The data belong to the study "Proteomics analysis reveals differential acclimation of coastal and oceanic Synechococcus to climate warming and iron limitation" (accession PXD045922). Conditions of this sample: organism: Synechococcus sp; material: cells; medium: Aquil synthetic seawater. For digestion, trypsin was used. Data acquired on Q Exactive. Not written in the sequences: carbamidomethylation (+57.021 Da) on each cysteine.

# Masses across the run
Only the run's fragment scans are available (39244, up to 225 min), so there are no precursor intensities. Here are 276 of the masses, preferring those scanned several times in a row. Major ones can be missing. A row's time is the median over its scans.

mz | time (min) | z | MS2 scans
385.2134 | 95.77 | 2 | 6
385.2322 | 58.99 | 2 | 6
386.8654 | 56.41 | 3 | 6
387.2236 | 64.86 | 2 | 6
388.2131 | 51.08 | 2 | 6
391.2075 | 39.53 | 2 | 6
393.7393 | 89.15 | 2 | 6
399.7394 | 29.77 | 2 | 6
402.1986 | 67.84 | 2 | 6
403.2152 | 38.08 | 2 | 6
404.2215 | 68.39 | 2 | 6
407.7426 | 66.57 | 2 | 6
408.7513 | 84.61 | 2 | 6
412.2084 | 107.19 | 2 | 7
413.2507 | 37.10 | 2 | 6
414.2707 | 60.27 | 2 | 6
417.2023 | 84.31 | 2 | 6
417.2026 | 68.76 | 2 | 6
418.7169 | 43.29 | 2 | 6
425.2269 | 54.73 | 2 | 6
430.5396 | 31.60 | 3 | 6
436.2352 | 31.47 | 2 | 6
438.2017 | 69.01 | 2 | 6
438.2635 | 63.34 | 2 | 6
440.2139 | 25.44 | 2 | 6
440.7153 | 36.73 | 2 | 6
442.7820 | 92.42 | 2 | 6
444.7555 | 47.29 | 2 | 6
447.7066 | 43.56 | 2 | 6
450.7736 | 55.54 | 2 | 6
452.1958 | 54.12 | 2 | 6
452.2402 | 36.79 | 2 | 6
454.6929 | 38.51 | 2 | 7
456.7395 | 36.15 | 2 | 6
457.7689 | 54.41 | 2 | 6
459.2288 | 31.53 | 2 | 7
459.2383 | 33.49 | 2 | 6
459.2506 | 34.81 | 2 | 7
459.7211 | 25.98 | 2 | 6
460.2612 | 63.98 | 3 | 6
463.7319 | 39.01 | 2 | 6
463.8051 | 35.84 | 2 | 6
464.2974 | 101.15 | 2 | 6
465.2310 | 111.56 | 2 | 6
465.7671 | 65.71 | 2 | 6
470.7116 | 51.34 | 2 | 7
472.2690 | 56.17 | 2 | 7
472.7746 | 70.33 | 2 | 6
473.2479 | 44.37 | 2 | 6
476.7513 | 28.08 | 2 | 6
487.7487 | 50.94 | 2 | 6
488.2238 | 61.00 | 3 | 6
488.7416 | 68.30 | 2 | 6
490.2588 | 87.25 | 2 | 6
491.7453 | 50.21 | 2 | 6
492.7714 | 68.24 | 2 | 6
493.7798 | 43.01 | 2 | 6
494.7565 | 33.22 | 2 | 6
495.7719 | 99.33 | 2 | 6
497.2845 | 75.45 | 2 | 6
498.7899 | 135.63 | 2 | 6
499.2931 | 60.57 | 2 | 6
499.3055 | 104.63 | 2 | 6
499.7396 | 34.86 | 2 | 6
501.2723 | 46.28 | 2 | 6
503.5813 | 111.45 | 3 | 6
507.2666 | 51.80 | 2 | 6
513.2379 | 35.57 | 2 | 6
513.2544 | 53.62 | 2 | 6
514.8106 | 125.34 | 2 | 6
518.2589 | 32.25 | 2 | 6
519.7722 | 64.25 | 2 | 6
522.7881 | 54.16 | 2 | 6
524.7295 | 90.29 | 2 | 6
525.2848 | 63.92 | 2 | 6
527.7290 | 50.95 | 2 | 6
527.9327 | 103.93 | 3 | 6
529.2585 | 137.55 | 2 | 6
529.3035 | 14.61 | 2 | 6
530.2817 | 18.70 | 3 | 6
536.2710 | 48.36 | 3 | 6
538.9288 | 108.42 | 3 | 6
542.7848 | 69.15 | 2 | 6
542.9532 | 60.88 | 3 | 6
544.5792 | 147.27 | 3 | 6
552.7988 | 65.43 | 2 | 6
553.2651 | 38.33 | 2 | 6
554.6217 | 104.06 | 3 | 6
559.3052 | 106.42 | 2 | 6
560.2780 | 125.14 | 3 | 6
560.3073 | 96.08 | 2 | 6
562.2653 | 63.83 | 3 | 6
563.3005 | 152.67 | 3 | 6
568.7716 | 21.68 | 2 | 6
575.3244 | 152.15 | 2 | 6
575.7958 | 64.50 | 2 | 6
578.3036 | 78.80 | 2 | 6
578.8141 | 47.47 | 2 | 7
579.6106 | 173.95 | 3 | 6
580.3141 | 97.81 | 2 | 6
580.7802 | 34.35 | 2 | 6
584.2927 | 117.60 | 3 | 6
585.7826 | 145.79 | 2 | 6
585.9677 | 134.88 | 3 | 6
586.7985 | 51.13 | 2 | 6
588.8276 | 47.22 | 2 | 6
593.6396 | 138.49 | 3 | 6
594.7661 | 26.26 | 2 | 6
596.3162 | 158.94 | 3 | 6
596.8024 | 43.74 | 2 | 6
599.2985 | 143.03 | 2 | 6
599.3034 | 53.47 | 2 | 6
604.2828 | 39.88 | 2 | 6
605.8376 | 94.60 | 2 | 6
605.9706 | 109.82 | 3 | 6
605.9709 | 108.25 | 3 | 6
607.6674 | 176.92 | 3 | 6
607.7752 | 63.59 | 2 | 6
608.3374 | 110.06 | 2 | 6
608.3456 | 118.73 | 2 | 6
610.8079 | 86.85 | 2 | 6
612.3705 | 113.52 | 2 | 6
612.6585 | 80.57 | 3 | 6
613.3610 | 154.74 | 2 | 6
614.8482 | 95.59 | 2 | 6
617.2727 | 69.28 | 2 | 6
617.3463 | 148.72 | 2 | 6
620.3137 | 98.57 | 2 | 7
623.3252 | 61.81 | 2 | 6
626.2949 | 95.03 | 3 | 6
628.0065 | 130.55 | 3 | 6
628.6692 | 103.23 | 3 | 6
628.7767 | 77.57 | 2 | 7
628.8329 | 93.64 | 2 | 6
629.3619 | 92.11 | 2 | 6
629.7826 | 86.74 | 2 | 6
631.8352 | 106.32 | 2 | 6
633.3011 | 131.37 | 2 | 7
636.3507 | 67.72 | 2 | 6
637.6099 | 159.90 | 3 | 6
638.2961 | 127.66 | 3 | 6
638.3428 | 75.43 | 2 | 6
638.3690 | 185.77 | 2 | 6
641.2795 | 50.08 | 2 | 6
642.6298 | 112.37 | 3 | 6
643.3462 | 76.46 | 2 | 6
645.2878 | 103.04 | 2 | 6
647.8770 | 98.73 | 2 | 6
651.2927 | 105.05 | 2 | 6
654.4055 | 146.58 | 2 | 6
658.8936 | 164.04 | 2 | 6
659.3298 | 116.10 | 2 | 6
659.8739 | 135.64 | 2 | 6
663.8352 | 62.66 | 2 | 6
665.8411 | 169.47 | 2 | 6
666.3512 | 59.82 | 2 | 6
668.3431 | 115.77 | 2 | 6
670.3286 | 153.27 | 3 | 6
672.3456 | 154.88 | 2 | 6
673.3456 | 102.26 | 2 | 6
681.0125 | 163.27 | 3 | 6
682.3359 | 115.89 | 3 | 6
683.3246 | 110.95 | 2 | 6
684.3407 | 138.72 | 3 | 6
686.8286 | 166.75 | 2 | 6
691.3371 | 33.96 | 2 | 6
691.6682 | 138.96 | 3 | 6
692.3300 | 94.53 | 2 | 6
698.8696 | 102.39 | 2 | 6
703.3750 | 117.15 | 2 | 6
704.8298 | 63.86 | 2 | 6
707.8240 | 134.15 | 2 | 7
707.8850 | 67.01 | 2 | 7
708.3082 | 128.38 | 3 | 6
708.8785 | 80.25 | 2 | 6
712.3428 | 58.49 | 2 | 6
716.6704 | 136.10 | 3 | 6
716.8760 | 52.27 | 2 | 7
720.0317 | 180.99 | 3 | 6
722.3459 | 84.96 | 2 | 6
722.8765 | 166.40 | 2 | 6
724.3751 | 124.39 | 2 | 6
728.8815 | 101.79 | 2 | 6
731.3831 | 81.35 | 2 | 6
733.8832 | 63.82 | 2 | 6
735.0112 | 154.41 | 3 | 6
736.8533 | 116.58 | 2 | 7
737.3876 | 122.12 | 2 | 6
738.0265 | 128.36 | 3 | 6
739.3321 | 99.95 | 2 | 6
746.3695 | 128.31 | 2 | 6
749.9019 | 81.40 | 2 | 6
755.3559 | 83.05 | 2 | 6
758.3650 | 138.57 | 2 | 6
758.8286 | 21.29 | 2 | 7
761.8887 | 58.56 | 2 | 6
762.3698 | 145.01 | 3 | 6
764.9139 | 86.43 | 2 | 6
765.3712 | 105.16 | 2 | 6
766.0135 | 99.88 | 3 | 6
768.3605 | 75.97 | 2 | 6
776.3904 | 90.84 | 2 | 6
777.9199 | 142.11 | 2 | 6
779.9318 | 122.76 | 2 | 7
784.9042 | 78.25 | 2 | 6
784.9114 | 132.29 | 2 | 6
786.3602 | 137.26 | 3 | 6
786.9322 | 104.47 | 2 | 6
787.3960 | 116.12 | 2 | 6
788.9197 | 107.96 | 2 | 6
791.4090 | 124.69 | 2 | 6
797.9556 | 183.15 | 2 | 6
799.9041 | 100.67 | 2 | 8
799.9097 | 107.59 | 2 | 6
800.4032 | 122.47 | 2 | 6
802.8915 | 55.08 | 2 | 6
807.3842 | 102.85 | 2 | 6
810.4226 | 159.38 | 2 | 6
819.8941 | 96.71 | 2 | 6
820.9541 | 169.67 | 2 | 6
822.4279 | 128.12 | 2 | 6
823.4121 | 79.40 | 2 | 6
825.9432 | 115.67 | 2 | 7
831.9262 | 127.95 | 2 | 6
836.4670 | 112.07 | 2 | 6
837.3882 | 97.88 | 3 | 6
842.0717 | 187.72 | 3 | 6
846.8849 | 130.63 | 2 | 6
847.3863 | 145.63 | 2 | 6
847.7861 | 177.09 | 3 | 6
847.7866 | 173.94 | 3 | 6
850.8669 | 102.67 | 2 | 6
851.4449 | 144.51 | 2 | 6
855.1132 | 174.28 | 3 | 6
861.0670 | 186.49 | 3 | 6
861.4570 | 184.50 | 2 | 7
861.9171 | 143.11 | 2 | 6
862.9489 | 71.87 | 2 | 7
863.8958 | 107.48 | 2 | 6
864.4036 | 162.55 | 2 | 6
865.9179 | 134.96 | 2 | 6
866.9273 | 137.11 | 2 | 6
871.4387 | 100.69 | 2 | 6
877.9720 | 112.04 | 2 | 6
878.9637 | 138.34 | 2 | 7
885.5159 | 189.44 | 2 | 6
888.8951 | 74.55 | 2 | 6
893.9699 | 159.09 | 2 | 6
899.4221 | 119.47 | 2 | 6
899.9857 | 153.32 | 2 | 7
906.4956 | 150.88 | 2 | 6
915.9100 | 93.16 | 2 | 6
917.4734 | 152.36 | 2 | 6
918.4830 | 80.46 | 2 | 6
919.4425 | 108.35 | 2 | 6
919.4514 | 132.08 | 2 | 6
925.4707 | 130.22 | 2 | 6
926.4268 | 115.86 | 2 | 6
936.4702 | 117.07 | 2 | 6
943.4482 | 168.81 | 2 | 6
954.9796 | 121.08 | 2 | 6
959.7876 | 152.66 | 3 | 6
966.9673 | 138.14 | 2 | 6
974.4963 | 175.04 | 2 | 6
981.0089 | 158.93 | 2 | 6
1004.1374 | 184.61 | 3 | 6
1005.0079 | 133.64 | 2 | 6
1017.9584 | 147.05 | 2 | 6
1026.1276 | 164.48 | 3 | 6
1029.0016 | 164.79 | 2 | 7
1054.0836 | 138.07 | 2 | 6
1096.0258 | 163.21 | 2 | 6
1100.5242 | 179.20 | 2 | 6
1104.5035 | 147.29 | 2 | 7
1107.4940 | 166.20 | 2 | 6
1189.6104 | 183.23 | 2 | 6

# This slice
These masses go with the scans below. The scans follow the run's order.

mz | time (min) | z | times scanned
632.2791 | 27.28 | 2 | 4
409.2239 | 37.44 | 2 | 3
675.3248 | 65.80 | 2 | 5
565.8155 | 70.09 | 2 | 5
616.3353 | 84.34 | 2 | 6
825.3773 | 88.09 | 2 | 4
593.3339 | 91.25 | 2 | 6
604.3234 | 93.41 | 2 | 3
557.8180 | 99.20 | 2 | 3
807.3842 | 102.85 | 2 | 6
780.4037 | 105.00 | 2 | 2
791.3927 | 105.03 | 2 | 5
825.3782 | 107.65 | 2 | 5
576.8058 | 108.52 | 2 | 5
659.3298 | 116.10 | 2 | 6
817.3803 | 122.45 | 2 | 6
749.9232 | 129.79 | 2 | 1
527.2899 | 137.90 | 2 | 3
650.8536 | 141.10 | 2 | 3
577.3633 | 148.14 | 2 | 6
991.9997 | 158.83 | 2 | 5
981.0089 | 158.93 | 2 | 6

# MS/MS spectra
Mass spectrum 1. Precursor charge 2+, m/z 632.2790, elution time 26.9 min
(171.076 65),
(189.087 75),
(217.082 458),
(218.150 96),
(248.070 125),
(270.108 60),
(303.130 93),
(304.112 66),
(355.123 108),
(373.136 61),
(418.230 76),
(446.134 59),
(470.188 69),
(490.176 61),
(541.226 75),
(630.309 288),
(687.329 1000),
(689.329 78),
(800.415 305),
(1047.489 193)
Call: TDSCIGPDAEAK (very high, 99%)
What each peak is: 687.329: y7, 217.082: b2, 800.415: y8, 630.309: y6, 1047.489: y10, 248.070: int. SC, 218.150: y2, 418.230: y4, 189.087: a2, 304.112: b3, 270.108: int. GPD, 446.134: b4-H2O

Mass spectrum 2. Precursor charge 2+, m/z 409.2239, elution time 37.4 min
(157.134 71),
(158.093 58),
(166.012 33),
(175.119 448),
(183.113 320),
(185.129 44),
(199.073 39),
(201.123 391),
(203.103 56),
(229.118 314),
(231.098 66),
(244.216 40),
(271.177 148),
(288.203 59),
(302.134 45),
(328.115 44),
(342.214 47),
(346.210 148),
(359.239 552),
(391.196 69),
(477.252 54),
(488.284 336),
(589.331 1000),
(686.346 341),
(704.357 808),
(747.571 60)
Call: LDTEAIR (very high, 99%)
What each peak is: 589.331: y5, 704.357: y6, 359.239: y3, 175.119: y1, 201.123: a2, 686.346: y6-H2O, 488.284: y4, 229.118: b2, 271.177: y2-NH3, 157.134: int. AI-CO, 231.098: int. TE, 288.203: y2, 158.093: y1-NH3, 203.103: int. TE-CO, 342.214: y3-NH3, 302.134: int. TEA, 185.129: int. AI

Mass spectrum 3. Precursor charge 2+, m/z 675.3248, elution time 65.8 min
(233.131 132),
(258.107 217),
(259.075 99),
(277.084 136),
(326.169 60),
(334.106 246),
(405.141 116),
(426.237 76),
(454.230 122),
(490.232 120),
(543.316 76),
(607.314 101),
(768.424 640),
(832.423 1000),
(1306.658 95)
Call: AGEM(ox)LPQAM(ox)LEK (high, 90%)
What each peak is: 832.423: y7, 768.424: y7-CH4SO, 334.106: int. GEM(ox), 258.107: b3, 277.084: int. EM(ox), 454.230: b5-CH4SO, 405.141: b4, 607.314: y5, 259.075: int. EM(ox)-H2O, 543.316: y5-CH4SO

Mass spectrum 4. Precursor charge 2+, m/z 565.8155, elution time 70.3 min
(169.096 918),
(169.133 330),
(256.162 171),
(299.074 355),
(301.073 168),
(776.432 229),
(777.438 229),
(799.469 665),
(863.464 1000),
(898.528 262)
Call: APVSGAAM(ox)GLIK (high, 90%)
What each peak is: 863.464: y9, 169.096: b2, 799.469: y9-CH4SO, 776.432: y8, 777.438: y8 iso1

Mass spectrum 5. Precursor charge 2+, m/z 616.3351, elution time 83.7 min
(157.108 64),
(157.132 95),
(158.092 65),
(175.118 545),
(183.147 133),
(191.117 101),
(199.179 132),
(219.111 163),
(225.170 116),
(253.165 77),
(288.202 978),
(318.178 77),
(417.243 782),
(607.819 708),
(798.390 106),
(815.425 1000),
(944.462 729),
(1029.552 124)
Call: RITEVTDELR (moderate, 80%); something else (very low, 20%)
What each peak is: 815.425: b7, 288.202: y2, 417.243: y3, 944.462: b8, 607.819: prec-NH3^2, 175.118: y1, 798.390: b7-NH3, 253.165: b2-NH3, 158.092: y1-NH3, 157.108: y1-H2O

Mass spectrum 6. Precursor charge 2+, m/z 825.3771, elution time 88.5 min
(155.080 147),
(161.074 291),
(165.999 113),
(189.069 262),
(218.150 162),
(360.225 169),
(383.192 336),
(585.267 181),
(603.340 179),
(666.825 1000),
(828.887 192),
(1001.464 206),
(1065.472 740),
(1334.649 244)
Call: GMEPGIDEAM(ox)TAAAAAK (high, 90%)
What each peak is: 666.825: y14^2, 1065.472: y11, 383.192: int. PGID, 161.074: a2, 189.069: b2, 585.267: b6, 603.340: y7, 360.225: y4, 218.150: y2, 155.080: int. PG

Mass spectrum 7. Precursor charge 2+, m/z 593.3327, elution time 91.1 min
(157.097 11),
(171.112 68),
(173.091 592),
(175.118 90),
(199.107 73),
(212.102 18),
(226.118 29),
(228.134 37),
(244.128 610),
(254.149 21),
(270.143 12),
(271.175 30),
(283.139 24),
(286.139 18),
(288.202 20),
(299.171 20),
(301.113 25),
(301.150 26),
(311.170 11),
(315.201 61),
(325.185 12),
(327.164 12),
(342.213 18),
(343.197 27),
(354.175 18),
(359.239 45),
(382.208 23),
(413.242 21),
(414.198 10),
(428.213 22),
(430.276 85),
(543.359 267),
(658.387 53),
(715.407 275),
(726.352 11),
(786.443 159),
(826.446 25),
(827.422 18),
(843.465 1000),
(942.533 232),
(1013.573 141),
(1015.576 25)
Call: TAAVGAGDIAALR (very high, 99%)
What each peak is: 843.465: y9, 244.128: b3, 173.091: b2, 715.407: y7, 543.359: y5, 942.533: y10, 786.443: y8, 1013.573: y11, 175.118: y1, 430.276: y4, 171.112: int. AV, 315.201: a4, 658.387: y6, 359.239: y3, 228.134: int. AVG, 271.175: y2-NH3, 226.118: b3-H2O, 343.197: b4, 301.113: int. GAGD, 826.446: y9-NH3, 382.208: b5-H2O, 288.202: y2, 299.171: int. AAVG, 342.213: y3-NH3, 286.139: int. GDI, 827.422: b10, 325.185: b4-H2O, 157.097: int. VG

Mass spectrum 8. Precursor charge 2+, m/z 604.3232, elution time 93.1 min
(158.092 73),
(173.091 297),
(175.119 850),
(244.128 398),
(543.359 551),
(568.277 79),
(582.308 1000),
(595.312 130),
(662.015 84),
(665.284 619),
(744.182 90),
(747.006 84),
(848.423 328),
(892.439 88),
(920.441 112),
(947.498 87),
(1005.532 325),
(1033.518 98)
Call: TAAVGAGDIAALR and a sodium ion in place of a proton (+21.982 Da), position not fixed by the fragments (low, 40%); something else (low, 60%)
What each peak is: 175.119: y1, 665.284: b8, 543.359: y5, 244.128: b3, 848.423: y9-NH3, 1005.532: a12, 173.091: b2, 595.312: prec-H2O^2, 920.441: b11, 1033.518: b12, 158.092: y1-NH3

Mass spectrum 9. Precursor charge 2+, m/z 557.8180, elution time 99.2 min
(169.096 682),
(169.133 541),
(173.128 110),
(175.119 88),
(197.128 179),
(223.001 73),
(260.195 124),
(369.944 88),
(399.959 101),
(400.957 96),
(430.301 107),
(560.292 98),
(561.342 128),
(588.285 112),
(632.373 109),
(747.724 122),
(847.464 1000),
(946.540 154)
Call: APVSGAAMGLIK (very high, 99%)
What each peak is: 847.464: y9, 169.096: b2, 169.133: int. PV-CO, 197.128: int. PV, 946.540: y10, 561.342: y5, 260.195: y2, 632.373: y6, 430.301: y4

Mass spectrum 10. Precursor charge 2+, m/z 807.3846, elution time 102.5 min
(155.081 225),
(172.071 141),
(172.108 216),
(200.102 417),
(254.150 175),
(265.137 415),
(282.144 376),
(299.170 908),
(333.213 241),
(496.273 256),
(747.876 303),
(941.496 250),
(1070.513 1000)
Call: QAVMNPDNTFYSVK (high, 90%)
What each peak is: 1070.513: y9, 299.170: b3, 200.102: b2, 282.144: b3-NH3, 496.273: y4, 333.213: y3, 172.108: a2

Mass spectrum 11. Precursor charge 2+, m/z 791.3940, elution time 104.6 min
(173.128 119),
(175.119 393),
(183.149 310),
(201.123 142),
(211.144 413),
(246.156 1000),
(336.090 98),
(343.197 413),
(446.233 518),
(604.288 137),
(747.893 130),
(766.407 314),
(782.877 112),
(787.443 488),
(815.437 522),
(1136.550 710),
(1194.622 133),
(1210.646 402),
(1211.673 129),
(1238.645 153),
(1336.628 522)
Call: unidentified

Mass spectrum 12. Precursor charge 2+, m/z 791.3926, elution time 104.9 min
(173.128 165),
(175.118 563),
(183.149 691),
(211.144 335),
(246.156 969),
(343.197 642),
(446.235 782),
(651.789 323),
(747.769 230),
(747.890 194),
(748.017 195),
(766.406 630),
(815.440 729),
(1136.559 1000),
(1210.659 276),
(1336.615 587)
Call: not identified

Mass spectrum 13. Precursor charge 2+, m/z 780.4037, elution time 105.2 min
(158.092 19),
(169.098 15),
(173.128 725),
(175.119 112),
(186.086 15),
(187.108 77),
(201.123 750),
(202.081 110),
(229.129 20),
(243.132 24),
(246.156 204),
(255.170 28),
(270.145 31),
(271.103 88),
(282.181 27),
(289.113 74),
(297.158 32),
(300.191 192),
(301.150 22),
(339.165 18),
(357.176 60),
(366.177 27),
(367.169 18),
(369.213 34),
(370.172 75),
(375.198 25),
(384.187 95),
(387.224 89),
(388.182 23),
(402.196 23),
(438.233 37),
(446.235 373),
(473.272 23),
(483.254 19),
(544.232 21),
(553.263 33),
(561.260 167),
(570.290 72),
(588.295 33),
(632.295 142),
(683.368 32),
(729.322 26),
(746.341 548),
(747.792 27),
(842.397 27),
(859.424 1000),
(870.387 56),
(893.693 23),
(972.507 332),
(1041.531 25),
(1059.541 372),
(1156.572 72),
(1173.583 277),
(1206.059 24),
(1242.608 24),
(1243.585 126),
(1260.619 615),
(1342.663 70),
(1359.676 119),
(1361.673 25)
Call: SIVSNSIINADAEAR (very high, 99%)
What each peak is: 859.424: y8, 201.123: b2, 173.128: a2, 1260.619: y12, 746.341: y7, 446.235: y4, 1059.541: y10, 972.507: y9, 1173.583: y11, 246.156: y2, 300.191: b3, 561.260: y5, 632.295: y6, 1243.585: y12-NH3, 1359.676: y13, 175.119: y1, 202.081: int. SN, 387.224: b4, 271.103: int. SNS-H2O, 187.108: int. VS, 289.113: int. SNS, 570.290: b6-H2O, 1342.663: y13-NH3, 369.213: b4-H2O, 588.295: b6, 683.368: b7-H2O, 282.181: b3-H2O, 842.397: y8-NH3, 375.198: y3, 1041.531: y10-H2O, 1242.608: y12-H2O, 402.196: int. SNSI, 388.182: int. VSNS, 301.150: int. VSN, 544.232: y5-NH3, 229.129: y2-NH3, 483.254: b5-H2O, 158.092: y1-NH3, 186.086: int. NA, 169.098: int. VS-H2O

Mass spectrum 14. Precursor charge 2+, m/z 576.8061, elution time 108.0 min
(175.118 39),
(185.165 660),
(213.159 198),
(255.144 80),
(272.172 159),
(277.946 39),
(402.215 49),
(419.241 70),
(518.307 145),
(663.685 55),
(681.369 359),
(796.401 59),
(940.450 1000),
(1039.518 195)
Call: LVGSDYVFPR (very high, 99%)
What each peak is: 940.450: y8, 185.165: a2, 681.369: y5, 213.159: b2, 1039.518: y9, 272.172: y2, 518.307: y4, 255.144: y2-NH3, 419.241: y3, 796.401: y6, 402.215: y3-NH3, 175.118: y1

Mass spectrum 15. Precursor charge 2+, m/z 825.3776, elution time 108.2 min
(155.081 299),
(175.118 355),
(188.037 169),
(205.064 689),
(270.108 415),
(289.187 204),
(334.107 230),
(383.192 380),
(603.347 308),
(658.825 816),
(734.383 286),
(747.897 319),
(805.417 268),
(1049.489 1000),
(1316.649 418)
Call: GM(ox)EPGIDEAMTAAAAAK (high, 90%)
What each peak is: 1049.489: y11, 658.825: y14^2, 205.064: b2, 1316.649: y14, 270.108: b3-CH4SO, 383.192: int. PGID, 603.347: y7, 155.081: int. PG, 734.383: y8, 805.417: y9, 334.107: b3, 289.187: y3

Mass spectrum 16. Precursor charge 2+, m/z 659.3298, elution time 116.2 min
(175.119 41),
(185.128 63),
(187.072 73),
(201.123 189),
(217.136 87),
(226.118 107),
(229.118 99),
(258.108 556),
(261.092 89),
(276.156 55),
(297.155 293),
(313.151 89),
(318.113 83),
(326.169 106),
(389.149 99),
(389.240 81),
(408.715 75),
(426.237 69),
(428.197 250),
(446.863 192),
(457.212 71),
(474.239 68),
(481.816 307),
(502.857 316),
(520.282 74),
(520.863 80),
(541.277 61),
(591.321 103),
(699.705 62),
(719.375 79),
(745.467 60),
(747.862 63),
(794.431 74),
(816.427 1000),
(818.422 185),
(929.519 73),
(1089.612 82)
Call: AGEMLPQAMLEK (very high, 99%)
What each peak is: 816.427: y7, 258.108: b3, 297.155: int. PQA, 428.197: int. PQAM, 226.118: int. PQ, 591.321: y5, 389.149: b4, 261.092: int. EM, 318.113: int. GEM, 389.240: y3, 719.375: y6, 408.715: y7^2, 520.282: y4, 187.072: int. GE, 929.519: y8, 541.277: int. PQAML, 276.156: y2

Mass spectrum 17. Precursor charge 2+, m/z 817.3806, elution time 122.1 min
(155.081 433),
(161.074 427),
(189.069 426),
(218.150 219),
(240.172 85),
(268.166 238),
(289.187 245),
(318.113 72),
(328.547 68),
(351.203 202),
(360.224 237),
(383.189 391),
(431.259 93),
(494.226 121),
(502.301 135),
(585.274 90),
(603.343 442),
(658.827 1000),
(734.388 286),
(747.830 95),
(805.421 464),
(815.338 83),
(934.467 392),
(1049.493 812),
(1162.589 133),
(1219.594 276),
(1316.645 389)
Compared with scan 6, the neutral mass is about 15.99 Da lighter. Shared peaks include that scan's b2, b6, y2, y4 and y7. Moved by the same mass, divided by the ion's charge: scan 6's y11 to 1049.493, y14^2 to 658.827.
Call: GMEPGIDEAMTAAAAAK (very high, 99%)
What each peak is: 658.827: y14^2, 1049.493: y11, 805.421: y9, 603.343: y7, 155.081: int. PG, 161.074: a2, 189.069: b2, 934.467: y10, 383.189: int. PGID, 1316.645: y14, 734.388: y8, 1219.594: y13, 289.187: y3, 268.166: int. PGI, 360.224: y4, 218.150: y2, 502.301: y6, 1162.589: y12, 431.259: y5, 585.274: b6, 318.113: b3

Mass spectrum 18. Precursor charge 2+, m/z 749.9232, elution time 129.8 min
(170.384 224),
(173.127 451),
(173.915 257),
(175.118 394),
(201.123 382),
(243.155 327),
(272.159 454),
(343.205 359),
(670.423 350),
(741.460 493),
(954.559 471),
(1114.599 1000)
Call: TVAICNVALTIPAR (very high, 99%)
What each peak is: 1114.599: y10, 741.460: y7, 272.159: b3, 173.127: a2, 175.118: y1, 201.123: b2, 343.205: y3, 670.423: y6

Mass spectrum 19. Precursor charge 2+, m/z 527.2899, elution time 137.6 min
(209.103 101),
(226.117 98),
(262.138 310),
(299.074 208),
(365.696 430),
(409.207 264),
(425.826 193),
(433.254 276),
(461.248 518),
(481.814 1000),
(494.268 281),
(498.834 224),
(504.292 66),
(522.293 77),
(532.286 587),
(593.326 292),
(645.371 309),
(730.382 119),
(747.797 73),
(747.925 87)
Call: (pyro)-QLVHALFDK (very high, 99%)
What each peak is: 532.286: b5, 461.248: b4, 365.696: y6^2, 262.138: y2, 645.371: b6, 593.326: y5, 433.254: a4, 409.207: y3, 730.382: y6, 209.103: int. HA, 522.293: y4, 504.292: a5

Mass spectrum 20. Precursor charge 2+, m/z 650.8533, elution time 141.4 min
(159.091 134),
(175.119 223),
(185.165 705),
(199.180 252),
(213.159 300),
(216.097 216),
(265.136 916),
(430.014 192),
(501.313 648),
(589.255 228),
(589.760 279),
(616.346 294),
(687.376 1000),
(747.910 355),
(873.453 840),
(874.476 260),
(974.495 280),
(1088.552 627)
Call: VLNTWADVLNR (very high, 99%)
What each peak is: 687.376: y6, 873.453: y7, 185.165: a2, 501.313: y4, 1088.552: y9, 213.159: b2, 616.346: y5, 974.495: y8, 175.119: y1, 216.097: int. NT, 159.091: immonium W

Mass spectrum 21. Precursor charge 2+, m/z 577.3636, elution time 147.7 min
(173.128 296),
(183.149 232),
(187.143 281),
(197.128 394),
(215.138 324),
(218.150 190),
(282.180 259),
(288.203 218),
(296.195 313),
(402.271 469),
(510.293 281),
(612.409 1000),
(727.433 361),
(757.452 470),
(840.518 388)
Call: ITVLDPIALAK (very high, 99%)
What each peak is: 612.409: y6, 402.271: y4, 197.128: b2-H2O, 840.518: y8, 727.433: y7, 215.138: b2, 296.195: b3-H2O, 187.143: a2, 282.180: int. PIA, 218.150: y2

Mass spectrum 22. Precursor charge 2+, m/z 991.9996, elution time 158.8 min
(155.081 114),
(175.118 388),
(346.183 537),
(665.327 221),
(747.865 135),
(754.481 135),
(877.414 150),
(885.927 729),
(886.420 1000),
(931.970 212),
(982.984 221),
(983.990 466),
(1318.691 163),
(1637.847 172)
Call: LVPGFEAPVNLVYSEGNR plus a sodium ion in place of a proton (+21.982 Da), site not determined (low, 40%); something else (low, 60%)
What each peak is: 885.927: y16^2, 346.183: y3, 175.118: y1, 982.984: prec-H2O^2, 665.327: b6, 1637.847: b15, 1318.691: y12, 877.414: y16-NH3^2, 155.081: int. PG

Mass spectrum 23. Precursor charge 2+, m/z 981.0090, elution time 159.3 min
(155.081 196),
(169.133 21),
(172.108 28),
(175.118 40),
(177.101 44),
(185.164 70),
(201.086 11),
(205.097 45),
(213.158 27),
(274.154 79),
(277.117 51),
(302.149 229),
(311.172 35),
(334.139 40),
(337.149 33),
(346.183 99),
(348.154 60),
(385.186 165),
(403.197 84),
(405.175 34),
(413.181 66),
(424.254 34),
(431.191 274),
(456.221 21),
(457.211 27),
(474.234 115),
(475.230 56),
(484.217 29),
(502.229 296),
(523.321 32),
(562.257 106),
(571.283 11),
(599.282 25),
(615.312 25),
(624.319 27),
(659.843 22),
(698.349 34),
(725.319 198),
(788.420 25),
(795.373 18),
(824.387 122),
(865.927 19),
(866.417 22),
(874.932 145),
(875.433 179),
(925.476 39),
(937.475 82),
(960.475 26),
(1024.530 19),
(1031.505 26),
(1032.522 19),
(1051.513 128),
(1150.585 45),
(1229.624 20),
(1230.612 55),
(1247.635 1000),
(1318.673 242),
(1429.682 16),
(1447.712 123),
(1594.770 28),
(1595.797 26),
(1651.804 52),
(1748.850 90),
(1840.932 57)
Call: LVPGFEAPVNLVYSEGNR (very high, 99%)
What each peak is: 1247.635: y11, 502.229: int. PGFEA, 431.191: int. PGFE, 1318.673: y12, 302.149: int. PGF, 725.319: y6, 155.081: int. PG, 875.433: y16^2 iso1, 874.932: y16^2, 1051.513: y9, 1447.712: y13, 824.387: y7, 562.257: y5, 346.183: y3, 1748.850: y16, 937.475: y8, 185.164: a2, 348.154: int. FEA, 475.230: y4, 1230.612: y11-NH3, 1651.804: y15, 277.117: int. FE, 205.097: int. GF, 1150.585: y10, 177.101: int. GF-CO, 334.139: int. GFE, 175.118: y1, 311.172: int. PVN, 424.254: int. PVNL, 405.175: int. GFEA, 523.321: int. PVNLV, 1594.770: y14, 624.319: y11^2, 457.211: y4-H2O, 213.158: b2, 615.312: y11-H2O^2, 599.282: int. PGFEAP, 659.843: y12^2, 866.417: y16-NH3^2, 1229.624: y11-H2O, 865.927: y16-H2O^2, 201.086: int. EA

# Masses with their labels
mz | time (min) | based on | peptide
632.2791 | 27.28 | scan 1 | TDSCIGPDAEAK
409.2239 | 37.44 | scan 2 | LDTEAIR
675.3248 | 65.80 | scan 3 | AGEM(ox)LPQAM(ox)LEK
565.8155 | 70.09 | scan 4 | APVSGAAM(ox)GLIK
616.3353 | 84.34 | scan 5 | RITEVTDELR (uncertain)
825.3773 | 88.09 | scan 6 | GMEPGIDEAM(ox)TAAAAAK
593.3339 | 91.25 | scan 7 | TAAVGAGDIAALR
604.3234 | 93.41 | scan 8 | TAAVGAGDIAALR, carrying a sodium ion in place of a proton (+21.982 Da) at an undetermined site (only a guess)
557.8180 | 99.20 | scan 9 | APVSGAAMGLIK
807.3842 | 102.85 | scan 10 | QAVMNPDNTFYSVK
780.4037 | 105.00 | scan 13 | SIVSNSIINADAEAR
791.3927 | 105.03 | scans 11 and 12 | no label
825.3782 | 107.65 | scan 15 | GM(ox)EPGIDEAMTAAAAAK
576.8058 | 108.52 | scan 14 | LVGSDYVFPR
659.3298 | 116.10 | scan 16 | AGEMLPQAMLEK
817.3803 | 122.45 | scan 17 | GMEPGIDEAMTAAAAAK
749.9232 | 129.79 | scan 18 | TVAICNVALTIPAR
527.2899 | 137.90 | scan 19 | (pyro)-QLVHALFDK
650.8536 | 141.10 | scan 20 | VLNTWADVLNR
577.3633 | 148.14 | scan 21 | ITVLDPIALAK
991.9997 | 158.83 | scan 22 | LVPGFEAPVNLVYSEGNR with a sodium ion in place of a proton (+21.982 Da); the site is not settled (only a guess)
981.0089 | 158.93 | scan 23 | LVPGFEAPVNLVYSEGNR